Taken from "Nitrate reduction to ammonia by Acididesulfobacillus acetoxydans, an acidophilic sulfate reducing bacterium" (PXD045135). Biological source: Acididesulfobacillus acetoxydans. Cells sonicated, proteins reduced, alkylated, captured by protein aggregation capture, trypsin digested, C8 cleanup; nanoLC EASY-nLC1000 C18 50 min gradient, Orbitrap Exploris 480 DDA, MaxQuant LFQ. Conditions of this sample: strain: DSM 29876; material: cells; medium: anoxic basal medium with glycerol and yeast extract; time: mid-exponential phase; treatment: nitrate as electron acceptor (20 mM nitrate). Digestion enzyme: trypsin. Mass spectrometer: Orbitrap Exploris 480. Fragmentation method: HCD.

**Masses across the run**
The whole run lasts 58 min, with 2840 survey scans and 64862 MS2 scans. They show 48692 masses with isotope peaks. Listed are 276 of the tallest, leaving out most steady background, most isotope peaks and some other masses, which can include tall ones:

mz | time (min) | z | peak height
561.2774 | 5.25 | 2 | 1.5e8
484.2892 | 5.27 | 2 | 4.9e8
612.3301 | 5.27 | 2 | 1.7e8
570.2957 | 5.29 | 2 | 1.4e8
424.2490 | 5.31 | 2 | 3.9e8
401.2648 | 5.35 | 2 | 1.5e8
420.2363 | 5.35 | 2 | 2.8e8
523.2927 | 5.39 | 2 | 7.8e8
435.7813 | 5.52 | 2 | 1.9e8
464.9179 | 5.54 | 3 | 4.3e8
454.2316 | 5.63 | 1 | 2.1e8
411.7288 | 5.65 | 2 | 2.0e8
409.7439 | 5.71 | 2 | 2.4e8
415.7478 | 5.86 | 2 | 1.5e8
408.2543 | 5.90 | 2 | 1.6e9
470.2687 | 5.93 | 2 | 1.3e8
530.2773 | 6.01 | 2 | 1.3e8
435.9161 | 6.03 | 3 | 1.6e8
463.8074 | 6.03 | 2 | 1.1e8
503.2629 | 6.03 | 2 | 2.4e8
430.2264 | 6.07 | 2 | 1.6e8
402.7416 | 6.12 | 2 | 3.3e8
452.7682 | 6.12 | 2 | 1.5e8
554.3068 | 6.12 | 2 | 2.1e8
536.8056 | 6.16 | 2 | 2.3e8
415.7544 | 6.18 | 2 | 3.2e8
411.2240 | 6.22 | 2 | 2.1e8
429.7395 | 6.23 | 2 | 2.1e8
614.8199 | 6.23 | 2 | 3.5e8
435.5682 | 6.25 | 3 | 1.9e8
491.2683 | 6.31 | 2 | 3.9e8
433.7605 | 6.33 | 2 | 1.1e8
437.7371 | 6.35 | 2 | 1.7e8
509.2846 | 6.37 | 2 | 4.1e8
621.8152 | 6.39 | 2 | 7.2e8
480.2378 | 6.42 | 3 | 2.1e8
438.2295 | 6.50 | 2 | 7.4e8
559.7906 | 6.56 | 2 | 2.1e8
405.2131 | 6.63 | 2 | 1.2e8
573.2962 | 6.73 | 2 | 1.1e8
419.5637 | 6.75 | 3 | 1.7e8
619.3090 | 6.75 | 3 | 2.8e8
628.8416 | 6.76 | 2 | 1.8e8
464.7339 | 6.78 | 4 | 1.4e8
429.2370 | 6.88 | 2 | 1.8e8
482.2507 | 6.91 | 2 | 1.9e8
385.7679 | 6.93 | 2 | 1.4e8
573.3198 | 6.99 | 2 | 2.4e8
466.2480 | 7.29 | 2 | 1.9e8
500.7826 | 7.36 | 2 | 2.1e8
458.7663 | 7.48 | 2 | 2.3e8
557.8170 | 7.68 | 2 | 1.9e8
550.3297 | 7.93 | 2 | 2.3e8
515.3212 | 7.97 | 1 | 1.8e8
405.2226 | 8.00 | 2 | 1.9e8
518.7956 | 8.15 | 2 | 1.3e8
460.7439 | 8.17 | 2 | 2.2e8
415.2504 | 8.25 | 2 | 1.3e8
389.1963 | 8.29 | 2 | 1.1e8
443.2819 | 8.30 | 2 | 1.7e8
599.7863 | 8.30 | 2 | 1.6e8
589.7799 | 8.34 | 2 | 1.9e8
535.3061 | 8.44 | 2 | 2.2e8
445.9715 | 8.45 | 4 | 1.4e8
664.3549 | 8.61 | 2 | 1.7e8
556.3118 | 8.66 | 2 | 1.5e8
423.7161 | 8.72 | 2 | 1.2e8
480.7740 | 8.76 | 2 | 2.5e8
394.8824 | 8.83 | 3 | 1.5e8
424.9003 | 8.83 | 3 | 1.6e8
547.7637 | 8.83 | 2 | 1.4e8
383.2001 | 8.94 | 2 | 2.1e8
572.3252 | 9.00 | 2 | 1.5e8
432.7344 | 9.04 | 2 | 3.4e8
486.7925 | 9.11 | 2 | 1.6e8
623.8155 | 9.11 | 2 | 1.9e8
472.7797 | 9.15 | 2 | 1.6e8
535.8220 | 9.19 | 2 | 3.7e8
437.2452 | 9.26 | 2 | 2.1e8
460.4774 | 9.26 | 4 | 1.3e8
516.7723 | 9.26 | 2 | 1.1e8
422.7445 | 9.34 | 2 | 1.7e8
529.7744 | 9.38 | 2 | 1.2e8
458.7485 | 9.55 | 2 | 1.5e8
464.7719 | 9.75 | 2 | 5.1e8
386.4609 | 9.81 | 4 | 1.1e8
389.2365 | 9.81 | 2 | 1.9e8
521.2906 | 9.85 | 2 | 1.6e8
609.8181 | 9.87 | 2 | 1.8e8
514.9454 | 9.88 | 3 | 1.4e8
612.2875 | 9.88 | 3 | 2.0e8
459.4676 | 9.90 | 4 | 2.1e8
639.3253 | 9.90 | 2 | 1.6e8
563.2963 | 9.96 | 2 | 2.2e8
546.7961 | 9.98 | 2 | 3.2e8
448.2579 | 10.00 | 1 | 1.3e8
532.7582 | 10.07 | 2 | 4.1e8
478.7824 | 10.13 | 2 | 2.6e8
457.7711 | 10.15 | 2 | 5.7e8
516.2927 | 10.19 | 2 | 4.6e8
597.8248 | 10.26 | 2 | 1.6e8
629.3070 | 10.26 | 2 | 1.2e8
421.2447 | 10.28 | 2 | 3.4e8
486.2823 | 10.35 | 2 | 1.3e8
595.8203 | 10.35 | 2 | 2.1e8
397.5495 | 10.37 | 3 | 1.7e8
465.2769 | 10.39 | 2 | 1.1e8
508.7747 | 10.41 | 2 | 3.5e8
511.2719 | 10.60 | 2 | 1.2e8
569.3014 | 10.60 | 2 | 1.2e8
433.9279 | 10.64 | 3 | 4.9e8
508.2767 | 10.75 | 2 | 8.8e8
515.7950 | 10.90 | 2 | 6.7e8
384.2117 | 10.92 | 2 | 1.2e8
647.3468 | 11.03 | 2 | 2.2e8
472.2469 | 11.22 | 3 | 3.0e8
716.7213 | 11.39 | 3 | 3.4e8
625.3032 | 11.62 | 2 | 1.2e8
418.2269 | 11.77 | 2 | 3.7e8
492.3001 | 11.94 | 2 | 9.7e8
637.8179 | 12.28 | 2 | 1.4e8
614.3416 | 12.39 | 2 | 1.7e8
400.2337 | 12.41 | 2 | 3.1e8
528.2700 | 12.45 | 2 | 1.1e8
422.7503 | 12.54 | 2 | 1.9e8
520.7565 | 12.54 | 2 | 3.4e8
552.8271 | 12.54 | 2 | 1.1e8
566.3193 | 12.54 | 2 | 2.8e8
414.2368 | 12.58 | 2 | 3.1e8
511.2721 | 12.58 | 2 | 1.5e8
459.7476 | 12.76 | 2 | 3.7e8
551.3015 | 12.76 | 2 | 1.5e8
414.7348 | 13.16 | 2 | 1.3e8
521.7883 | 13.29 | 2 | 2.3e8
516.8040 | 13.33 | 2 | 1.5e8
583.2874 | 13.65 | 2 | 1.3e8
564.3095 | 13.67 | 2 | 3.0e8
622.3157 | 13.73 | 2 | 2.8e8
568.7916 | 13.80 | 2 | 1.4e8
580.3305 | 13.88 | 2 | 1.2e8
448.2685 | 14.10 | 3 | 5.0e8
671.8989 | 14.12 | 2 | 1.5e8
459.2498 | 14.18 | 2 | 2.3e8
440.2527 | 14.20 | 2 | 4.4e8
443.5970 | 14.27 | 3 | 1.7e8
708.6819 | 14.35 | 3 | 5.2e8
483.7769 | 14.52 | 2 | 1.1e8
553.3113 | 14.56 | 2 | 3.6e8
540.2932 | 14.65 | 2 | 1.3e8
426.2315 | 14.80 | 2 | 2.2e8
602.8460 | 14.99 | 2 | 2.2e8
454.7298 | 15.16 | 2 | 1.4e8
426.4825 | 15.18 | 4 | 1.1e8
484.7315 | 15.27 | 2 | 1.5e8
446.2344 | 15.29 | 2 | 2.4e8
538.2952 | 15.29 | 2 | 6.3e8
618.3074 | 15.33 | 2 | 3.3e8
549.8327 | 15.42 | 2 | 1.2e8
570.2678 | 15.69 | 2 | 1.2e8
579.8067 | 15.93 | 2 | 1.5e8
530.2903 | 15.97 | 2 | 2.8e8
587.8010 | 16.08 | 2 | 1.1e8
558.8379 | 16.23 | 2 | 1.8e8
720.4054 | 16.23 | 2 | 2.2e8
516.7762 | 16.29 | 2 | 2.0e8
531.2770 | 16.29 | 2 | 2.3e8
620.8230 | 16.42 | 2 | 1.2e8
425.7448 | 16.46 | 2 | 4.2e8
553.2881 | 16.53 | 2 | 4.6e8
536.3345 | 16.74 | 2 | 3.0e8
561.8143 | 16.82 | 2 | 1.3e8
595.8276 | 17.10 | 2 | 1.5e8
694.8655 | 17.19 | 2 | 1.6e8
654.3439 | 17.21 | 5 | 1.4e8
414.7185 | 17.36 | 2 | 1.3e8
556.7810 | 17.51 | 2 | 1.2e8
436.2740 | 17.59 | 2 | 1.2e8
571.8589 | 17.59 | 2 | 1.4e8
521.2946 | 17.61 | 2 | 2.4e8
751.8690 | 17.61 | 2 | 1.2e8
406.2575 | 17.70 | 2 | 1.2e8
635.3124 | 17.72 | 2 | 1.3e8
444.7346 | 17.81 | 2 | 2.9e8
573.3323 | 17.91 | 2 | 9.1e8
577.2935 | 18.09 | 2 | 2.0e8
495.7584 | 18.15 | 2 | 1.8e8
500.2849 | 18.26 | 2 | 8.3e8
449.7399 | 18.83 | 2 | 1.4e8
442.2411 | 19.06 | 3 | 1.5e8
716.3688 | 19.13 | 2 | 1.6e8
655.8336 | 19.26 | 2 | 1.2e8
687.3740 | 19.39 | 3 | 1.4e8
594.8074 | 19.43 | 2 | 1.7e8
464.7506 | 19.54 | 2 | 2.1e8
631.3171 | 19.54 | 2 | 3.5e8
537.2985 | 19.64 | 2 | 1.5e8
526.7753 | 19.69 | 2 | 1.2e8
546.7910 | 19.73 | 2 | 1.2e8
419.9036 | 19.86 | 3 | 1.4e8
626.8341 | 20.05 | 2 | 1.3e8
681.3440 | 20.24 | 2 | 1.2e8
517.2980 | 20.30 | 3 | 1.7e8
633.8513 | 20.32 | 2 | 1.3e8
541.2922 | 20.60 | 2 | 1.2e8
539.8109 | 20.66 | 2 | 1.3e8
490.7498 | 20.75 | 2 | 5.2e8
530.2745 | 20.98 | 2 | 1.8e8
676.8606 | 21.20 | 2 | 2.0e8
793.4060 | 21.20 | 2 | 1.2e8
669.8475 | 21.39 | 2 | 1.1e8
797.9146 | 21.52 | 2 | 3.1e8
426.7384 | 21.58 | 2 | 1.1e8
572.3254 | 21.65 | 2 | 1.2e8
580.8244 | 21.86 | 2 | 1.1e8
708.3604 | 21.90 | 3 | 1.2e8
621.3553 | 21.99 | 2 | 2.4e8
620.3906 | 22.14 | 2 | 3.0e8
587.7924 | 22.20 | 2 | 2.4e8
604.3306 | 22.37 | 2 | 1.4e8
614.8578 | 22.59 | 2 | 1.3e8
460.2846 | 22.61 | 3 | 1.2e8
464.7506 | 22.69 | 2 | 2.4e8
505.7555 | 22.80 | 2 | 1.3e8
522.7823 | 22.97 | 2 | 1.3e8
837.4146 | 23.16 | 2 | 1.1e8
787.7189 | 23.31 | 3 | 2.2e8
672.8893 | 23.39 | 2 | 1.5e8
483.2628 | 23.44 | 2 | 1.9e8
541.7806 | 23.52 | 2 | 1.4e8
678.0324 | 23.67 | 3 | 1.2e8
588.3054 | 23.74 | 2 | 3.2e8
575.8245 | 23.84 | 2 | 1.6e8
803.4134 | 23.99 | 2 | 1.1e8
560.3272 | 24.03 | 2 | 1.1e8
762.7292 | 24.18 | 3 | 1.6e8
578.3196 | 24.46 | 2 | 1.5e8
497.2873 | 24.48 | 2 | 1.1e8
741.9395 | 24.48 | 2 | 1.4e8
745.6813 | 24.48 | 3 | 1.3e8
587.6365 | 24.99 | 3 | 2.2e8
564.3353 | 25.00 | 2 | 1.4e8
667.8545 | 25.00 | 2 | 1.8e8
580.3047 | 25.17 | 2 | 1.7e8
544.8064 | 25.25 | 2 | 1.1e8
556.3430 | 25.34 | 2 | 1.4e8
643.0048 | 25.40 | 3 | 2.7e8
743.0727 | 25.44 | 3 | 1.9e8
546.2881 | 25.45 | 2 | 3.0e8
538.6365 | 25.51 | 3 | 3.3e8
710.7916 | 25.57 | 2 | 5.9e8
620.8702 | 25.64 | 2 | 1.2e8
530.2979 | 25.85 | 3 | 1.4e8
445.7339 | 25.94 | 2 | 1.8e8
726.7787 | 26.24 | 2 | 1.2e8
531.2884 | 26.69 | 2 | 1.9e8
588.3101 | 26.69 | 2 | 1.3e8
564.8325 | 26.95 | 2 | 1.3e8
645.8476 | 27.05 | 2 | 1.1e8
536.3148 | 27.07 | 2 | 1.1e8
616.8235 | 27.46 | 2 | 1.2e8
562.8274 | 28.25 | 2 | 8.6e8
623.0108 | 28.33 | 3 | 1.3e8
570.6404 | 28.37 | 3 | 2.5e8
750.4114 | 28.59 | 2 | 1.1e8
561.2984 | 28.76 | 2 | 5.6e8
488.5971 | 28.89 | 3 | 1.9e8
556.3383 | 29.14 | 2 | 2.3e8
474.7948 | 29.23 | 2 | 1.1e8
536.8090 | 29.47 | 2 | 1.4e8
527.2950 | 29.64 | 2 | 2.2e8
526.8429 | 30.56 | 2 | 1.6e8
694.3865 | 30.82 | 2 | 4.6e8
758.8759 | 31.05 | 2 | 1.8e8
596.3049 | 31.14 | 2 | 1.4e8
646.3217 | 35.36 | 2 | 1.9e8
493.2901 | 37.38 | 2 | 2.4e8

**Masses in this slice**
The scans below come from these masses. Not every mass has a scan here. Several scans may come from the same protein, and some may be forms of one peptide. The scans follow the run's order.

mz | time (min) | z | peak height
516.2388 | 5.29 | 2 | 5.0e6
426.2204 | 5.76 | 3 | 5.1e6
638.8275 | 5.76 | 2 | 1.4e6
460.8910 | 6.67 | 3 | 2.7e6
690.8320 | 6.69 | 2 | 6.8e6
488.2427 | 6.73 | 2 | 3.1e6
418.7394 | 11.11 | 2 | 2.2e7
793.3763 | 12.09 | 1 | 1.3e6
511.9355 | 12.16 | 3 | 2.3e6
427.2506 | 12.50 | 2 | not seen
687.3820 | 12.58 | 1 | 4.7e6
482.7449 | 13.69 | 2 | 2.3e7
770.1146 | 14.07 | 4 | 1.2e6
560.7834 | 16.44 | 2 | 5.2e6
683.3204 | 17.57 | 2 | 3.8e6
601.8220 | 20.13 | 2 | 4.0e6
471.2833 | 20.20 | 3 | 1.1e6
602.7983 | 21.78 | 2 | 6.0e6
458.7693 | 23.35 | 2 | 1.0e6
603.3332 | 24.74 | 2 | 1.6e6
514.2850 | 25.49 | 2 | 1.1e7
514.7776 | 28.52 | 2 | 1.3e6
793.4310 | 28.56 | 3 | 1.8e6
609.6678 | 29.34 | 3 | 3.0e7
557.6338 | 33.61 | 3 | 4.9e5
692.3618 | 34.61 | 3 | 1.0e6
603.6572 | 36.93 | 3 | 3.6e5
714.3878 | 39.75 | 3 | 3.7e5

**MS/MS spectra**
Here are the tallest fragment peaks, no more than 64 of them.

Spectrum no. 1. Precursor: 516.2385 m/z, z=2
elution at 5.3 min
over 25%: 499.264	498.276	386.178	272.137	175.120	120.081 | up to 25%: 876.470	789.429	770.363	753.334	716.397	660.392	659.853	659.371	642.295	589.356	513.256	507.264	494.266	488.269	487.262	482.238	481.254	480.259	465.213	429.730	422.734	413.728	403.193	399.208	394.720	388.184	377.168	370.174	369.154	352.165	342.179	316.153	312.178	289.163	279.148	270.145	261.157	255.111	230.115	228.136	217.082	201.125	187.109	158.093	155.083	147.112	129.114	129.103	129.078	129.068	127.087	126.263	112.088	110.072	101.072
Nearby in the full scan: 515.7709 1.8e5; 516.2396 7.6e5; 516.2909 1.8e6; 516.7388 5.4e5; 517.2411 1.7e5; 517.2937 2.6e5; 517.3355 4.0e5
ID: GGFQENSHR [almost certain]
From: LarA-like N-terminal domain-containing protein (DEACI_0069, A0A8S0XB46)
Matched peaks: 175.120 is y1, 120.081 is imm. F, 642.295 is y5, 770.363 is y6, 753.334 is y6-17, 513.256 is y4, 112.088 is imm. R-17, 101.072 is imm. Q, 158.093 is y1-17, 399.208 is y3, 377.168 is y6-17(2+), 312.178 is y2, 129.114 is imm. R, 110.072 is imm. H

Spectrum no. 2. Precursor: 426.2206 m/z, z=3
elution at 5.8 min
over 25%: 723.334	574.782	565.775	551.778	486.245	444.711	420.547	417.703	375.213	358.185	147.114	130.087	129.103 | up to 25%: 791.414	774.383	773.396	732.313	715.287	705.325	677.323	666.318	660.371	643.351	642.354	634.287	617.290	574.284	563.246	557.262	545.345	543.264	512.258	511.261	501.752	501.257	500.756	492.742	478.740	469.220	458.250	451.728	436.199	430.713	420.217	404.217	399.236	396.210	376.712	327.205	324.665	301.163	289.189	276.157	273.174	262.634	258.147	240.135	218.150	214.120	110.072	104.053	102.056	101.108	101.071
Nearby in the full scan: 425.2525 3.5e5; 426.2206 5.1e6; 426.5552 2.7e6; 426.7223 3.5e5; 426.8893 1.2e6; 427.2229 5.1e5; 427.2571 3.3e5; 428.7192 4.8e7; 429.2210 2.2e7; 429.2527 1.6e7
ID: RSGGQMDRIEK [almost certain]
From: Stage 0 sporulation protein A homolog (DEACI_3348, A0A8S0W9K8)
Matched peaks: 565.775 is b10(2+), 129.103 is y1-18, 444.711 is b8(2+), 130.087 is y1-17, 147.114 is y1, 486.245 is b5, 420.547 is precursor-17(3+), 358.185 is b4, 557.262 is b10-17(2+), 660.371 is y5, 436.199 is b8-17(2+), 104.053 is imm. M, 791.414 is y6, 732.313 is b7, 501.257 is b9(2+), 102.056 is imm. E, 273.174 is y4(2+), 458.250 is a5, 643.351 is y5-17, 258.147 is y2-18, 301.163 is b3, 492.742 is b9-17(2+), 774.383 is y6-17, 642.354 is y5-18, 617.290 is b6, 420.217 is precursor-18(3+), 101.071 is imm. Q, 545.345 is y4, 469.220 is b5-17, 773.396 is y6-18, 396.210 is y6(2+), 276.157 is y2, 101.108 is imm. K, 399.236 is int. RIE, 451.728 is y7-17(2+), 715.287 is b7-17

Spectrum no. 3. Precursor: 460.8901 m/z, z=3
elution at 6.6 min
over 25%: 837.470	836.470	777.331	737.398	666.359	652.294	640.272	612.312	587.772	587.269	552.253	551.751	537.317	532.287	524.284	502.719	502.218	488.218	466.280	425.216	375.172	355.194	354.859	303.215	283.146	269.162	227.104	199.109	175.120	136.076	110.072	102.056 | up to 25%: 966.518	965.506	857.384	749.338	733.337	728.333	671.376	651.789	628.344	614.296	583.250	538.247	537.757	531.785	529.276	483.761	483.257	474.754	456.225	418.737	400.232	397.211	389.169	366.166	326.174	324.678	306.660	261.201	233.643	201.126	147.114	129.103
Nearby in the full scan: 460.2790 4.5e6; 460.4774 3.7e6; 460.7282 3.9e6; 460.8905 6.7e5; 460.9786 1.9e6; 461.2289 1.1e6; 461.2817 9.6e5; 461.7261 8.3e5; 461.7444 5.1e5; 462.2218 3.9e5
ID: AQREENEVSYR [highly likely]
From: Ribonuclease 3 (rnc, A0A8S0VY80)
Matched peaks: 136.076 is imm. Y, 425.216 is y3, 175.120 is y1, 102.056 is imm. E, 524.284 is y4, 857.384 is b7, 728.333 is b6, 614.296 is b5

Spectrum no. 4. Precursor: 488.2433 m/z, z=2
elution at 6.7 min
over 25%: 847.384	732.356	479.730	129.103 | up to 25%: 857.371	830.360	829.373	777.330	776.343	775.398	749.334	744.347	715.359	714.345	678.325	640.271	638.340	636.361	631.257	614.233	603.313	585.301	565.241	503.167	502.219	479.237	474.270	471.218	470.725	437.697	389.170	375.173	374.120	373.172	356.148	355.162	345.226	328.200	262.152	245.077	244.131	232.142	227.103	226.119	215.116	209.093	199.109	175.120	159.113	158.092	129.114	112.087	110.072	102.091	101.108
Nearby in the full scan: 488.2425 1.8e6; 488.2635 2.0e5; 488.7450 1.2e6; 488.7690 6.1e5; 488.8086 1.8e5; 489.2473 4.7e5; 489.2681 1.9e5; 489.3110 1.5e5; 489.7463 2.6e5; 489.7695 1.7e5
ID: KDEEEIGR [almost certain]
From: Aminopeptidase YpdF (DEACI_2490, A0A8S0WGS5)
Matched peaks: 847.384 is y7, 732.356 is y6, 479.730 is precursor-17(2+), 603.313 is y5, 474.270 is y4, 345.226 is y3, 479.237 is precursor-18(2+), 232.142 is y2, 101.108 is a1, 175.120 is y1, 714.345 is y6-18, 226.119 is b2-18, 244.131 is b2, 829.373 is y7-18, 227.103 is b2-17, 830.360 is y7-17, 503.167 is int. DEEE, 215.116 is y2-17, 355.162 is b3-18, 585.301 is y5-18, 373.172 is b3, 631.257 is b5, 158.092 is y1-17, 614.233 is b5-17, 744.347 is b6, 328.200 is y3-17, 112.087 is imm. R-17, 356.148 is b3-17, 129.114 is imm. R, 502.219 is b4, 374.120 is int. DEE, 245.077 is int. DE

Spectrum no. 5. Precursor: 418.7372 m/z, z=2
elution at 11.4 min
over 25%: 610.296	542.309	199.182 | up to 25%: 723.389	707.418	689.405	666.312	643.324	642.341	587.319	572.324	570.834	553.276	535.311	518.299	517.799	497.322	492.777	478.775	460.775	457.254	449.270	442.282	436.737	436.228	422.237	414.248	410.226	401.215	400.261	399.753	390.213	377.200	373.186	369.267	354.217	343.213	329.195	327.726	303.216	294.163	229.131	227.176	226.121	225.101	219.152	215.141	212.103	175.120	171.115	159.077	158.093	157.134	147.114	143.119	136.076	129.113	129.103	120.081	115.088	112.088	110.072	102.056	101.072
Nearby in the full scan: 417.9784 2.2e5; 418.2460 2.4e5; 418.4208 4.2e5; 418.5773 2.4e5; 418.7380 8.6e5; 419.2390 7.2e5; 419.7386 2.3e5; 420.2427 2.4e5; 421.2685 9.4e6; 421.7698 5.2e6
ID: LIGYSQR [almost certain]
From: Aminotransferase class IV (DEACI_1826, A0A8S0VWS3)
Matched peaks: 610.296 is y5, 199.182 is a2, 143.119 is int. IG-28, 175.120 is y1, 723.389 is y6, 136.076 is imm. Y, 227.176 is b2, 553.276 is y4, 410.226 is precursor-17(2+), 171.115 is int. IG, 101.072 is imm. Q, 390.213 is y3, 112.088 is imm. R-17, 373.186 is y3-17, 158.093 is y1-17, 129.113 is imm. R
Likely co-fragmented peptide: RVIQLGENPAR, charge 3, m/z 418.24; its peaks: 343.213 is y3, 457.254 is y4, 497.322 is b4, 643.324 is y6

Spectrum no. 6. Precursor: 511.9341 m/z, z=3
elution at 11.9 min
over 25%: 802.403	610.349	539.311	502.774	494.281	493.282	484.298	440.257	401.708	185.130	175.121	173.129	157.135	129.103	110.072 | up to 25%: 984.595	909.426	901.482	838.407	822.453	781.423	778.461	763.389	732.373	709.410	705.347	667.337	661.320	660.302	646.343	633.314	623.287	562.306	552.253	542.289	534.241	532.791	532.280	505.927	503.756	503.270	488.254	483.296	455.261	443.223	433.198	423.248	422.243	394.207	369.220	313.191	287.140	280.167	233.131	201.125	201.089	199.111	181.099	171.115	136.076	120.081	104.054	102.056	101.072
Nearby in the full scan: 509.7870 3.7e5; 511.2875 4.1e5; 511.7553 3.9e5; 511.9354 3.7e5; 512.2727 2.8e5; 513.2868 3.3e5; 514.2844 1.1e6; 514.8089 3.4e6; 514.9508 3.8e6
ID: SIASHHVPYVMHR [almost certain]
From: LarA-like N-terminal domain-containing protein (DEACI_0069, A0A8S0XB46)
Matched peaks: 173.129 is a2, 802.403 is y6, 110.072 is imm. H, 175.121 is y1, 401.708 is y6(2+), 201.125 is b2, 667.337 is y11(2+), 901.482 is y7, 433.198 is int. ASHH, 633.314 is b6, 542.289 is y4, 104.054 is imm. M, 136.076 is imm. Y, 443.223 is y3, 505.927 is precursor-18(3+), 732.373 is b7, 705.347 is y5

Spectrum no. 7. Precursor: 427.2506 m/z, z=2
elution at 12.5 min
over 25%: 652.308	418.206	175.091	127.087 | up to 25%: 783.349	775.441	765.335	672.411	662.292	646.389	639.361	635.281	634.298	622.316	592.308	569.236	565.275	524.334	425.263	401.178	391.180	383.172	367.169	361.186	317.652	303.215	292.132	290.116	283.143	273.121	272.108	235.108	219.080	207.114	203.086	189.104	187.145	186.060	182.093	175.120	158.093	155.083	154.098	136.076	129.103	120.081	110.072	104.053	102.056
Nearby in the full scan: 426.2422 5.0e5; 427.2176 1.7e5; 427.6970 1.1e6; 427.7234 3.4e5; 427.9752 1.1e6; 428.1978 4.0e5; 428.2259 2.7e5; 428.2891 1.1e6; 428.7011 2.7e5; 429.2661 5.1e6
ID: TLDVHIR [highly likely]
From: Stage 0 sporulation protein A homolog (DEACI_2843, A0A8S0X633)
Matched peaks: 175.120 is y1, 639.361 is y5, 187.145 is a2, 158.093 is y1-17, 524.334 is y4, 110.072 is imm. H, 425.263 is y3
Likely co-fragmented peptide: AMSFGADR, charge 2, m/z 427.70; its peaks: 203.086 is b2, 290.116 is b3, 418.206 is y4, 565.275 is y5, 652.308 is y6, 783.349 is y7

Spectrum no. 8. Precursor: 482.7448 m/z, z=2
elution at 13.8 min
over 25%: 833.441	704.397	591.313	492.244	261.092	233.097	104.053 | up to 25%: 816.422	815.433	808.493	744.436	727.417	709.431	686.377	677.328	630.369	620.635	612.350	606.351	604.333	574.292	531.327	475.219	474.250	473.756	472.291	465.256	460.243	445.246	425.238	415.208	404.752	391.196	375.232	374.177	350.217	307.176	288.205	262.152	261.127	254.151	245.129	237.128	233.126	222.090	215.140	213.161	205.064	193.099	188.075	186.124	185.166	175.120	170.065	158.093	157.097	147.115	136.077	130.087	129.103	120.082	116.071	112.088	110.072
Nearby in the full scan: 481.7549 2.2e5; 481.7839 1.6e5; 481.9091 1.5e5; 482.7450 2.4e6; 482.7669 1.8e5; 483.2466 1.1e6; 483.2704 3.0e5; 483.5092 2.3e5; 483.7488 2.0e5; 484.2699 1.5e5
ID: MELVTESR [almost certain]
From: Aminopeptidase YpdF (DEACI_2490, A0A8S0WGS5)
Matched peaks: 704.397 is y6, 261.092 is b2, 591.313 is y5, 492.244 is y4, 233.097 is a2, 833.441 is y7, 104.053 is imm. M, 262.152 is y2, 374.177 is b3, 175.120 is y1, 185.166 is int. LV-28, 815.433 is y7-18, 391.196 is y3, 213.161 is int. LV, 245.129 is y2-17, 816.422 is y7-17, 475.219 is y4-17, 112.088 is imm. R-17, 158.093 is y1-17, 574.292 is b5

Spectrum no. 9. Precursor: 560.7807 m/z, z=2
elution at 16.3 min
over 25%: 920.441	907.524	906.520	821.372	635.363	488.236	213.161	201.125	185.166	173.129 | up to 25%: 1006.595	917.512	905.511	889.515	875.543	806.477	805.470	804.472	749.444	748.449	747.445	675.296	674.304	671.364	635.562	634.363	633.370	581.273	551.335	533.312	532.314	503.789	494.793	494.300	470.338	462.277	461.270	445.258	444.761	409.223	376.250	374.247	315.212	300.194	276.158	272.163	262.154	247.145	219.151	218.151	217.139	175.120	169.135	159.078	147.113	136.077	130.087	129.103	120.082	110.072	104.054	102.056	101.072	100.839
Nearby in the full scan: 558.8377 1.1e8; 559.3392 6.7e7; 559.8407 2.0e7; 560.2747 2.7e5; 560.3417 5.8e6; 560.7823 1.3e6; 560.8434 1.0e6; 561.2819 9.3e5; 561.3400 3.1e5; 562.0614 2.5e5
ID: TVVFGEPDEK [almost certain]
From: Aminopeptidase YpdF (DEACI_2490, A0A8S0WGS5)
Matched peaks: 173.129 is a2, 201.125 is b2, 821.372 is y7, 488.236 is y4, 920.441 is y8, 674.304 is y6, 129.103 is y1-18, 147.113 is y1, 120.082 is imm. F, 276.158 is y2, 130.087 is y1-17, 300.194 is b3, 102.056 is imm. E

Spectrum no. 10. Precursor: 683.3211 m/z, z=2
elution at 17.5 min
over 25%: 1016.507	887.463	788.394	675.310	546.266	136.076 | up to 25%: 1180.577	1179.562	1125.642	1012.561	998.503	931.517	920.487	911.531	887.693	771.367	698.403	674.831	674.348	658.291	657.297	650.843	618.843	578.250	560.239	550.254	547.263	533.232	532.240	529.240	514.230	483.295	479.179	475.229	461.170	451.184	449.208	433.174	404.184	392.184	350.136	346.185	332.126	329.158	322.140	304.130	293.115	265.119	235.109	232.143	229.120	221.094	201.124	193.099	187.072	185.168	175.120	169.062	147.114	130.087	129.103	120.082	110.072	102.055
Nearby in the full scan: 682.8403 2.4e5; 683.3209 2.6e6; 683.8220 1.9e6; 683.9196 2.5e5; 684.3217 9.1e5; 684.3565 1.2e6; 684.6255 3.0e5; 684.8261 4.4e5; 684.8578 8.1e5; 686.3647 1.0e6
ID: EGYEVIEAENGR [almost certain]
From: Stage 0 sporulation protein A homolog (DEACI_3348, A0A8S0W9K8)
Matched peaks: 788.394 is y7, 675.310 is y6, 887.463 is y8, 136.076 is imm. Y, 546.266 is y5, 1016.507 is y9, 461.170 is b4-18, 293.115 is int. YE, 479.179 is b4, 350.136 is b3, 332.126 is b3-18, 346.185 is y3, 475.229 is y4, 102.055 is a1, 187.072 is b2, 578.250 is b5, 560.239 is b5-18, 550.254 is a5, 392.184 is int. YEV, 657.297 is y6-18, 175.120 is y1, 451.184 is a4, 449.208 is int. GYEV, 229.120 is int. EV, 221.094 is int. GY, 998.503 is y9-18, 169.062 is b2-18, 232.143 is y2, 771.367 is y7-17, 322.140 is a3, 193.099 is int. GY-28, 265.119 is int. YE-28, 1179.562 is y10, 201.124 is int. EV-28, 529.240 is y5-17, 329.158 is y3-17

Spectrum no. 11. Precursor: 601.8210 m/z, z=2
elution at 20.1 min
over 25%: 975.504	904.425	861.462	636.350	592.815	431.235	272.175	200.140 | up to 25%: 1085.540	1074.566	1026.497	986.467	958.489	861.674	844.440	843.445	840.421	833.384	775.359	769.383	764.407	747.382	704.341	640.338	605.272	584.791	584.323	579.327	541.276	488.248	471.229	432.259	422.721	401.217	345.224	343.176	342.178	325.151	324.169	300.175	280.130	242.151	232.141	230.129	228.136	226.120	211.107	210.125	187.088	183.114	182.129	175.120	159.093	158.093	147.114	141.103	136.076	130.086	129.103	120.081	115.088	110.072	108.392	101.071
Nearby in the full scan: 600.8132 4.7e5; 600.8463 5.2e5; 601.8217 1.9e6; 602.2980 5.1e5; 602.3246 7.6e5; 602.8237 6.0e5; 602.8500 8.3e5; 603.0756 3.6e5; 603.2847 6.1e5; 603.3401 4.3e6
ID: QVNPQGFSLGR [almost certain]
From: HTH-type transcriptional regulator CysL (DEACI_1740, A0A8S0Y3Z1)
Matched peaks: 861.462 is y8, 975.504 is y9, 592.815 is precursor-18(2+), 636.350 is y6, 431.235 is y8(2+), 200.140 is a2, 324.169 is b3-18, 228.136 is b2, 175.120 is y1, 101.071 is a1, 210.125 is b2-18, 764.407 is y7, 226.120 is int. PQ, 432.259 is y4, 342.178 is b3, 325.151 is b3-17, 211.107 is b2-17, 579.327 is y5, 422.721 is y8-17(2+), 120.081 is imm. F, 844.440 is y8-17, 232.141 is y2, 747.382 is y7-17, 345.224 is y3, 843.445 is y8-18, 158.093 is y1-17, 1074.566 is y10
Likely co-fragmented peptide: IWAEVPM(+15.99)GER, charge 2, m/z 602.30; its peaks: 605.272 is y5, 704.341 is y6, 833.384 is y7, 904.425 is y8

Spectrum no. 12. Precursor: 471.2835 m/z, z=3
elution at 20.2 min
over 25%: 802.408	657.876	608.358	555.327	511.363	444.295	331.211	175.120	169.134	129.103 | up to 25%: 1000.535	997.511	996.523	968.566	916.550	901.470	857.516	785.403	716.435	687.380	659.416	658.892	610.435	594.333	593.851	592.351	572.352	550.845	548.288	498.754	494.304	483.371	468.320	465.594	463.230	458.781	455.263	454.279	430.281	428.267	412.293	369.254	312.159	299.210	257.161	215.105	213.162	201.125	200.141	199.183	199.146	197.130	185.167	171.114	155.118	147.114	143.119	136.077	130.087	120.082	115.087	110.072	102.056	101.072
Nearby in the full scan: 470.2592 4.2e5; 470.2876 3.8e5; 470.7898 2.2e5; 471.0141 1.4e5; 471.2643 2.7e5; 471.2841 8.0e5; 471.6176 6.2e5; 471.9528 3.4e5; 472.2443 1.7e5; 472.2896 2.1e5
ID: AKVLVVDDQLGVR [almost certain]
From: Stage 0 sporulation protein A homolog (DEACI_0380, A0A8S0VVL3)
Matched peaks: 331.211 is y3, 444.295 is y4, 175.120 is y1, 511.363 is b5, 802.408 is y7, 555.327 is y5-17, 687.380 is y6, 572.352 is y5, 200.141 is b2, 412.293 is b4, 101.072 is imm. Q, 610.435 is b6, 299.210 is b3, 901.470 is y8, 1000.535 is y9, 257.161 is y2-17

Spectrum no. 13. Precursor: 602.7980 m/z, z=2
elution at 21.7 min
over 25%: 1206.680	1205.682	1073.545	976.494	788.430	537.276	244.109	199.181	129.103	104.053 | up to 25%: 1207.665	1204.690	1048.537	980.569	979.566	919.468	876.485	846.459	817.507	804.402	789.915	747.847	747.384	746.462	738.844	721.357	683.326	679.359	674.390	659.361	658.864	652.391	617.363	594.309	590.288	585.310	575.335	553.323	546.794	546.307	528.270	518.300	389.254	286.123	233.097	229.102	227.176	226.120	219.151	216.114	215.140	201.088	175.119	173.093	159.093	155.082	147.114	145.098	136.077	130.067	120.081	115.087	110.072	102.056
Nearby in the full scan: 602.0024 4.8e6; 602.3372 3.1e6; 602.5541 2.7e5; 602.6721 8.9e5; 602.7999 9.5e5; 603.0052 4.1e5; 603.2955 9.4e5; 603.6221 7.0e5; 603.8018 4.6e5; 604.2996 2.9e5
ID: MPGMNGVETLR [almost certain]
From: Stage 0 sporulation protein A homolog (DEACI_0380, A0A8S0VVL3)
Matched peaks: 537.276 is y10(2+), 976.494 is y9, 788.430 is y7, 104.053 is imm. M, 1073.545 is y10, 674.390 is y6, 286.123 is b3, 175.119 is y1, 919.468 is y8, 102.056 is imm. E, 518.300 is y4, 528.270 is y10-18(2+), 229.102 is b2, 389.254 is y3, 617.363 is y5
Likely co-fragmented peptide: AEIEGEMGDSHVGLHAR, charge 3, m/z 603.28; its peaks: 201.088 is b2, 553.323 is y5, 652.391 is y6, 876.485 is y8, 1048.537 is y10

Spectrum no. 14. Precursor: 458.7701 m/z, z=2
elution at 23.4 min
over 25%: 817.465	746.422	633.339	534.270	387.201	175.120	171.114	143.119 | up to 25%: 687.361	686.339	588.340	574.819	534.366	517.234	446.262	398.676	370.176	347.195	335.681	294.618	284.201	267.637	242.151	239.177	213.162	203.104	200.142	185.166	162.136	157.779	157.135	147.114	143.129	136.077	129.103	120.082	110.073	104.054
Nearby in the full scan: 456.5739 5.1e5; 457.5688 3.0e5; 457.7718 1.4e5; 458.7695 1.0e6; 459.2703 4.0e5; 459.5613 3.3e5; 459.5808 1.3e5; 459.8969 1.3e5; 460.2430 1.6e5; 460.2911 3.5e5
ID: VAIVFPDR [almost certain]
From: LarA-like N-terminal domain-containing protein (DEACI_0069, A0A8S0XB46)
Matched peaks: 633.339 is y5, 534.270 is y4, 746.422 is y6, 171.114 is b2, 143.119 is a2, 175.120 is y1, 387.201 is y3, 817.465 is y7, 185.166 is int. IV-28, 284.201 is b3, 370.176 is y3-17, 213.162 is int. IV, 120.082 is imm. F, 267.637 is y4(2+)

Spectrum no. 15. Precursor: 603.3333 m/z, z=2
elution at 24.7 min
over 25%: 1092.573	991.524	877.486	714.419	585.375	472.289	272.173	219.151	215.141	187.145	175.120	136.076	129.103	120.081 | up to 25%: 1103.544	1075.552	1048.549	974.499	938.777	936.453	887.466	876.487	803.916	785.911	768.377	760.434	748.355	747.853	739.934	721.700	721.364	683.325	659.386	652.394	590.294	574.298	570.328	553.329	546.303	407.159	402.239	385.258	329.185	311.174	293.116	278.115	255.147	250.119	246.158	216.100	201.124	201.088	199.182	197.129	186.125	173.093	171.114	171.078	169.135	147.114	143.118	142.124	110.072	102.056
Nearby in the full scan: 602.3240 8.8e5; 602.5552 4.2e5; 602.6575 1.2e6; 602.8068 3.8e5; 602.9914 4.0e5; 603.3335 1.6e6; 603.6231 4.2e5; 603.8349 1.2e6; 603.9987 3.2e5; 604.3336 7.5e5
ID: LTNYELSIPR [almost certain]
From: TIGR02677 family protein (DEACI_0469, A0A8S0W367)
Matched peaks: 991.524 is y8, 714.419 is y6, 585.375 is y5, 877.486 is y7, 472.289 is y4, 272.173 is y2, 187.145 is a2, 215.141 is b2, 136.076 is imm. Y, 1092.573 is y9, 175.120 is y1, 311.174 is b3-18, 250.119 is int. NY-28, 197.129 is b2-18, 102.056 is imm. E, 974.499 is y8-17, 216.100 is int. TN, 278.115 is int. NY, 255.147 is y2-17, 1075.552 is y9-17, 385.258 is y3, 407.159 is int. NYE, 329.185 is b3, 293.116 is int. YE, 201.124 is int. LS
Likely co-fragmented peptide: PTIHFDGPALTIDQKR, charge 3, m/z 603.66; its peaks: 546.303 is y4, 659.386 is y5, 760.434 is y6, 768.377 is b7

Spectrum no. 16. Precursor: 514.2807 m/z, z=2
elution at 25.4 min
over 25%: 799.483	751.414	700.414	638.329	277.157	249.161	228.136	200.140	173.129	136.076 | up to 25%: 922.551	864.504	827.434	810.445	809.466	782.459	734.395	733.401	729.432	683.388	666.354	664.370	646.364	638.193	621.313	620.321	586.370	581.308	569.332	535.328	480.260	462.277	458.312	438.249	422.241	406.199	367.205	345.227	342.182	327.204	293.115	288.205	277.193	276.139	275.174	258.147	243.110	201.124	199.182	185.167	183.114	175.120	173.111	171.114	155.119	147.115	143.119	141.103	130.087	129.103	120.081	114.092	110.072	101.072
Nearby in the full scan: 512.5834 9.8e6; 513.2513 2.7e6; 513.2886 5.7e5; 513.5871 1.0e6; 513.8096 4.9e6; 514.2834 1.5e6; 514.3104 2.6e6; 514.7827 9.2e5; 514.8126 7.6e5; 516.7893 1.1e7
ID: TVYELFQK [almost certain]
From: LarA-like N-terminal domain-containing protein (DEACI_0069, A0A8S0XB46)
Matched peaks: 136.076 is imm. Y, 173.129 is a2, 827.434 is y6, 183.114 is b2-18, 129.103 is y1-18, 201.124 is b2, 535.328 is y4, 120.081 is imm. F, 422.241 is y3, 406.199 is int. YEL, 101.072 is imm. Q, 664.370 is y5, 258.147 is y2-17, 147.115 is y1, 275.174 is y2, 646.364 is y5-18, 130.087 is y1-17

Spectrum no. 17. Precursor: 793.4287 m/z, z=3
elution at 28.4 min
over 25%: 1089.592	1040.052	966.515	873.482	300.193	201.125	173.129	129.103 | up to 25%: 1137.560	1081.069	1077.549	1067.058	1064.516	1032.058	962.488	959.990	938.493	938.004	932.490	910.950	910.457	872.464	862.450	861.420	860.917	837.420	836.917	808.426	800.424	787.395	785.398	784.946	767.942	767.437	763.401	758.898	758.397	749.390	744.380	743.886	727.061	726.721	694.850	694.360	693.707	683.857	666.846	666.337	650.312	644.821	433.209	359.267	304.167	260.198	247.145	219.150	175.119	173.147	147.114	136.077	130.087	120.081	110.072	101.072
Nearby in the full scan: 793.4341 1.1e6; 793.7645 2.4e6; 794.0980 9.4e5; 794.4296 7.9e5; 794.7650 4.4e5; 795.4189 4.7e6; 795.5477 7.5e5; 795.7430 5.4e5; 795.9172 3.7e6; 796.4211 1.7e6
Against scan 9, the neutral mass is about 1257.72 Da heavier. Recurring here: scan 9's b2, b3 and y1.
ID: TVVFGEPDEKQREIYEVVLK [highly likely]
From: Aminopeptidase YpdF (DEACI_2490, A0A8S0WGS5)
Matched peaks: 201.125 is b2, 173.129 is a2, 1040.052 is y17(2+), 1089.592 is y18(2+), 966.515 is y16(2+), 873.482 is y14(2+), 129.103 is y1-18, 300.193 is b3, 727.061 is y18(3+) M+1, 120.081 is imm. F, 219.150 is int. VF-28, 260.198 is y2, 767.942 is y12(2+) M+1, 726.721 is y18(3+), 147.114 is y1, 767.437 is y12(2+), 136.077 is imm. Y, 359.267 is y3, 101.072 is imm. Q, 304.167 is int. VFG, 130.087 is y1-17, 247.145 is int. VF, 1081.069 is y18-17(2+), 938.004 is y15(2+), 433.209 is int. VFGE

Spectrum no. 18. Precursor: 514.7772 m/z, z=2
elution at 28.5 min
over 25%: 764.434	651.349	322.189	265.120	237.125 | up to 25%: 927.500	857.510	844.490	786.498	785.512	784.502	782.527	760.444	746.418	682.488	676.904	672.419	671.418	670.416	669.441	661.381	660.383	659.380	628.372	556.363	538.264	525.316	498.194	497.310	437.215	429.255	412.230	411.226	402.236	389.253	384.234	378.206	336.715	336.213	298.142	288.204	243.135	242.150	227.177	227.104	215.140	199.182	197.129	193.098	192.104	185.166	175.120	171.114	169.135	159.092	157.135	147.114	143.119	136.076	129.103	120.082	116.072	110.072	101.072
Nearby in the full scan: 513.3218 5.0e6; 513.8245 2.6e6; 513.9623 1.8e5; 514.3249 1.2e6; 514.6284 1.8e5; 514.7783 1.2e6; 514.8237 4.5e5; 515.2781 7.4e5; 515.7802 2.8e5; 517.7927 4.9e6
ID: TYLLTDFR [almost certain]
From: Aminopeptidase YpdF (DEACI_2490, A0A8S0WGS5)
Matched peaks: 237.125 is a2, 764.434 is y6, 322.189 is y2, 651.349 is y5, 265.120 is b2, 538.264 is y4, 215.140 is int. LT, 175.120 is y1, 136.076 is imm. Y, 197.129 is int. LT-18, 199.182 is int. LL-28, 120.082 is imm. F, 378.206 is b3, 437.215 is y3, 927.500 is y7, 227.177 is int. LL, 746.418 is y6-18

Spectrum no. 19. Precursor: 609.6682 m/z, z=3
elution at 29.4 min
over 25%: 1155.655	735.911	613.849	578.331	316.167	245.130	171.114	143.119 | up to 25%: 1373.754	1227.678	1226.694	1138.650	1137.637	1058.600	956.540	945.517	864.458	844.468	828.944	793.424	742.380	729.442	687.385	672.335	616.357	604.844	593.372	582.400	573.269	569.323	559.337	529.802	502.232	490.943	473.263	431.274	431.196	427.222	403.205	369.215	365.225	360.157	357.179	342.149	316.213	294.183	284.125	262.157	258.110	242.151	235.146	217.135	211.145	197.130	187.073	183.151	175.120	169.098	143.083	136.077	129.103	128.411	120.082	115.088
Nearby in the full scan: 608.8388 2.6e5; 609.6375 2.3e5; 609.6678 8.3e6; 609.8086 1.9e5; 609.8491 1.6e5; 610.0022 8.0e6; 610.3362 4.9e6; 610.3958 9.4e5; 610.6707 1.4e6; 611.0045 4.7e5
ID: VAADPFAPLTDLGQGAKR [almost certain]
From: Aminopeptidase YpdF (DEACI_2490, A0A8S0WGS5)
Matched peaks: 1155.655 is y11, 578.331 is y11(2+), 735.911 is y14(2+), 171.114 is b2, 143.119 is a2, 613.849 is y12(2+), 316.167 is int. PFA, 245.130 is int. PF, 945.517 is y9, 616.357 is y6, 217.135 is int. PF-28, 357.179 is b4, 1226.694 is y12, 431.196 is int. ADPF, 242.151 is b3, 729.442 is y7, 844.468 is y8, 687.385 is y13(2+), 258.110 is int. AAD, 360.157 is int. DPF, 120.082 is imm. F, 828.944 is y16(2+), 793.424 is y15(2+), 1058.600 is y10, 175.120 is y1, 864.458 is y17(2+), 569.323 is y11-18(2+), 427.222 is int. PLTD, 431.274 is y4, 473.263 is y9(2+), 365.225 is y7(2+), 672.335 is b7, 559.337 is y5, 1373.754 is y13, 183.151 is int. PL-28, 143.083 is int. AA, 115.088 is int. AA-28, 1138.650 is y11-18 M+1, 211.145 is int. PL, 187.073 is int. AD, 529.802 is y10(2+), 169.098 is int. AP, 284.125 is int. ADP, 1137.637 is y11-18, 604.844 is y12-18(2+)

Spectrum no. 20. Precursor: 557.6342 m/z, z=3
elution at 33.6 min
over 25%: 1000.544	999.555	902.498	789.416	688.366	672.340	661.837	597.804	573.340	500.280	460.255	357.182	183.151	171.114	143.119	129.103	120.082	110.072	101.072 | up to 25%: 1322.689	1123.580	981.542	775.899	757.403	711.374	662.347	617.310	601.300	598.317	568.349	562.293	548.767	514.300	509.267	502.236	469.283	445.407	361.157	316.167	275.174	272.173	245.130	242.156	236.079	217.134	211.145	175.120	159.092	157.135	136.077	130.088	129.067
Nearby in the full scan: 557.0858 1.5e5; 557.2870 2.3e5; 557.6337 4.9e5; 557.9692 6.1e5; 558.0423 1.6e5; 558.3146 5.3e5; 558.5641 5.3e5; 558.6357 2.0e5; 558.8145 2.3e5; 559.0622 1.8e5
Against scan 19, this peptide measures about 156.10 Da lighter. Shared peaks include that scan's b2, b4 and b7. Moved by the same mass: that scan's y4 to 275.174 (y3 here), y6 to 460.255 (y5 here), y7 to 573.340 (y6 here), y8 to 688.366 (y7 here), y9 to 789.416 (y8 here).
ID: VAADPFAPLTDLGQGAK [almost certain]
From: Aminopeptidase YpdF (DEACI_2490, A0A8S0WGS5)
Matched peaks: 789.416 is y8, 672.340 is b7, 999.555 is y10, 120.082 is imm. F, 573.340 is y6, 688.366 is y7, 129.103 is y1-18, 171.114 is b2, 183.151 is int. PL-28, 902.498 is y9, 143.119 is a2, 101.072 is imm. Q, 357.182 is b4, 500.280 is y10(2+), 460.255 is y5, 245.130 is int. PF, 211.145 is int. PL, 601.300 is b6, 217.134 is int. PF-28, 981.542 is y10-18, 275.174 is y3, 129.067 is int. GA, 316.167 is int. PFA, 130.088 is y1-17

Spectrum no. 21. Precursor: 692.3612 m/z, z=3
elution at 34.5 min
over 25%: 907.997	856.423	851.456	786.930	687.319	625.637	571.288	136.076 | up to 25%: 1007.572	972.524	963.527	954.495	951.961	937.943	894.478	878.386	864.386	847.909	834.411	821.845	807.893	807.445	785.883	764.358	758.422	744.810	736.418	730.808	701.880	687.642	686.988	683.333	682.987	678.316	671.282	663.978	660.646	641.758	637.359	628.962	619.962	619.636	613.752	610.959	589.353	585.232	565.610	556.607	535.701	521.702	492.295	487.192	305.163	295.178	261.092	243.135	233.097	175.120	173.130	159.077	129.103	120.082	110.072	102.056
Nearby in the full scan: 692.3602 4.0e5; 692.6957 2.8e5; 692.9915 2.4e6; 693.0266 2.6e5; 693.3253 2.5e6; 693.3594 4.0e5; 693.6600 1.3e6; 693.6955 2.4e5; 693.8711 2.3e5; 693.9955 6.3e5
ID: MEIEGLEGFVSVRPENLR [highly likely]
From: Aminopeptidase YpdF (DEACI_2490, A0A8S0WGS5)
Matched peaks: 786.930 is y14(2+), 851.456 is y15(2+), 907.997 is y16(2+), 261.092 is b2, 120.082 is imm. F, 175.120 is y1, 701.880 is y12(2+), 233.097 is a2, 637.359 is y11(2+), 972.524 is y17(2+), 102.056 is imm. E, 758.422 is y13(2+)

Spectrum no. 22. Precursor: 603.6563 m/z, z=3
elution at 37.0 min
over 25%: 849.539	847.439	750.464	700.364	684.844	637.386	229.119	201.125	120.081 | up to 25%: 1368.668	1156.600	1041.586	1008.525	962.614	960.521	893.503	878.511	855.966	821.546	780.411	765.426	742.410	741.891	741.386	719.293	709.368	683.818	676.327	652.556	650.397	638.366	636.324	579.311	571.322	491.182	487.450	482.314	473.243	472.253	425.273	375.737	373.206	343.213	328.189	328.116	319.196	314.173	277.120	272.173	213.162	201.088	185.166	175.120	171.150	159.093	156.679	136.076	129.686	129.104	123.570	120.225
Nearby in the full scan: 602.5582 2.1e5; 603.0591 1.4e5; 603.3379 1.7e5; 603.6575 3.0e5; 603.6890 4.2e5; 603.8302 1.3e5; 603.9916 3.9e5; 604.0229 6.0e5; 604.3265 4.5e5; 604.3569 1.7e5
ID: DIVLPDDYLDFSLRK [almost certain]
From: Nucleoside phosphorylase domain protein (DEACI_1968, A0A8S0X675)
Matched peaks: 201.125 is a2, 684.844 is y11(2+), 229.119 is b2, 120.081 is imm. F, 328.116 is int. PDD, 129.104 is y1-18, 765.426 is y6, 328.189 is b3, 741.891 is y12(2+) M+1, 741.386 is y12(2+), 1368.668 is y11, 878.511 is y7, 1041.586 is y8, 650.397 is y5, 1156.600 is y9, 636.324 is y10(2+), 136.076 is imm. Y, 676.327 is y11-17(2+), 719.293 is int. PDDYLD
Likely co-fragmented peptide: RQLAPAIVLFEVEAPR, charge 3, m/z 603.69; its peaks: 175.120 is y1, 272.173 is y2, 472.253 is y4, 571.322 is y5, 700.364 is y6, 750.464 is b7, 960.521 is y8, 962.614 is b9

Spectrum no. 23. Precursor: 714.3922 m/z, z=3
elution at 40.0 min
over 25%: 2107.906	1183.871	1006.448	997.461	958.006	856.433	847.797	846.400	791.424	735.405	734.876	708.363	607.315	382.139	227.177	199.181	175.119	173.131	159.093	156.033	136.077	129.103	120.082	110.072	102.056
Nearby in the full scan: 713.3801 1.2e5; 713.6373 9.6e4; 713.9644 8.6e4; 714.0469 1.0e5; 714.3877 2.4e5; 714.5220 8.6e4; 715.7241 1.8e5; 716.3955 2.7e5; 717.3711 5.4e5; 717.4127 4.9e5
ID: ILGFELGADDYLVKPFSTR [highly likely]
From: Stage 0 sporulation protein A homolog (DEACI_3348, A0A8S0W9K8)
Matched peaks: 120.082 is imm. F, 734.876 is y13(2+), 607.315 is y5, 791.424 is y14(2+), 199.181 is a2, 735.405 is y6, 136.077 is imm. Y, 175.119 is y1, 102.056 is imm. E, 227.177 is b2

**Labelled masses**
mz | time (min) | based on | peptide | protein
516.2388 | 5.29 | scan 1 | GGFQENSHR | LarA-like N-terminal domain-containing protein (A0A8S0XB46)
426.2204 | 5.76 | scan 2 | RSGGQMDRIEK | Stage 0 sporulation protein A homolog (A0A8S0W9K8)
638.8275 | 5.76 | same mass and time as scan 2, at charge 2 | RSGGQMDRIEK | Stage 0 sporulation protein A homolog (A0A8S0W9K8)
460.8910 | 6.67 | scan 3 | AQREENEVSYR | rnc
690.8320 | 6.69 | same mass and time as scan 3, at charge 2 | AQREENEVSYR | rnc
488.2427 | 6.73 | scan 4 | KDEEEIGR | Aminopeptidase YpdF (A0A8S0WGS5)
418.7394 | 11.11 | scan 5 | LIGYSQR | Aminotransferase class IV (A0A8S0VWS3)
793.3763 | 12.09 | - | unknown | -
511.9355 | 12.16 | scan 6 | SIASHHVPYVMHR | LarA-like N-terminal domain-containing protein (A0A8S0XB46)
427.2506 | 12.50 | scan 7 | TLDVHIR | Stage 0 sporulation protein A homolog (A0A8S0X633)
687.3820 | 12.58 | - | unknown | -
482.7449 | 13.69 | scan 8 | MELVTESR | Aminopeptidase YpdF (A0A8S0WGS5)
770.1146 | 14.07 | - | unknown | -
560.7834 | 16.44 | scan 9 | TVVFGEPDEK | Aminopeptidase YpdF (A0A8S0WGS5)
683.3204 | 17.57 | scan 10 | EGYEVIEAENGR | Stage 0 sporulation protein A homolog (A0A8S0W9K8)
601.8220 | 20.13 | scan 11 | QVNPQGFSLGR | HTH-type transcriptional regulator CysL (A0A8S0Y3Z1)
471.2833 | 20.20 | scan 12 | AKVLVVDDQLGVR | Stage 0 sporulation protein A homolog (A0A8S0VVL3)
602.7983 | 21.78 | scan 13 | MPGMNGVETLR | Stage 0 sporulation protein A homolog (A0A8S0VVL3)
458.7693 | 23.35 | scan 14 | VAIVFPDR | LarA-like N-terminal domain-containing protein (A0A8S0XB46)
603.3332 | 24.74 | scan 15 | LTNYELSIPR | TIGR02677 family protein (A0A8S0W367)
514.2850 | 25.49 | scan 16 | TVYELFQK | LarA-like N-terminal domain-containing protein (A0A8S0XB46)
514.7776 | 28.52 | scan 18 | TYLLTDFR | Aminopeptidase YpdF (A0A8S0WGS5)
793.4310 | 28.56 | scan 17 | TVVFGEPDEKQREIYEVVLK | Aminopeptidase YpdF (A0A8S0WGS5)
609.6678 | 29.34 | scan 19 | VAADPFAPLTDLGQGAKR | Aminopeptidase YpdF (A0A8S0WGS5)
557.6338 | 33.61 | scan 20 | VAADPFAPLTDLGQGAK | Aminopeptidase YpdF (A0A8S0WGS5)
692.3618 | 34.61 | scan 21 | MEIEGLEGFVSVRPENLR | Aminopeptidase YpdF (A0A8S0WGS5)
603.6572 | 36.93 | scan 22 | DIVLPDDYLDFSLRK | Nucleoside phosphorylase domain protein (A0A8S0X675)
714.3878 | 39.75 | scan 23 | ILGFELGADDYLVKPFSTR | Stage 0 sporulation protein A homolog (A0A8S0W9K8)

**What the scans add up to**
- Scans 1, 6, 14 and 16: 4 peptides of LarA-like N-terminal domain-containing protein (DEACI_0069, A0A8S0XB46). These scans cover residues 66-73, 76-84, 205-217 and 358-365 of its 479 residues.
- Scans 2, 10 and 23: 3 peptides of Stage 0 sporulation protein A homolog (DEACI_3348, A0A8S0W9K8). These scans cover residues 24-35, 88-106 and 118-128 of its 227 residues.
- Scans 4, 8, 9, 17, 18, 19, 20 and 21: 8 peptides of Aminopeptidase YpdF (DEACI_2490, A0A8S0WGS5). These scans cover residues 1-8, 16-33, 52-59, 76-93, 132-139 and 231-250 of its 358 residues.
- Scans 12 and 13: 2 peptides of Stage 0 sporulation protein A homolog (DEACI_0380, A0A8S0VVL3). These scans cover residues 2-14 and 55-65 of its 128 residues.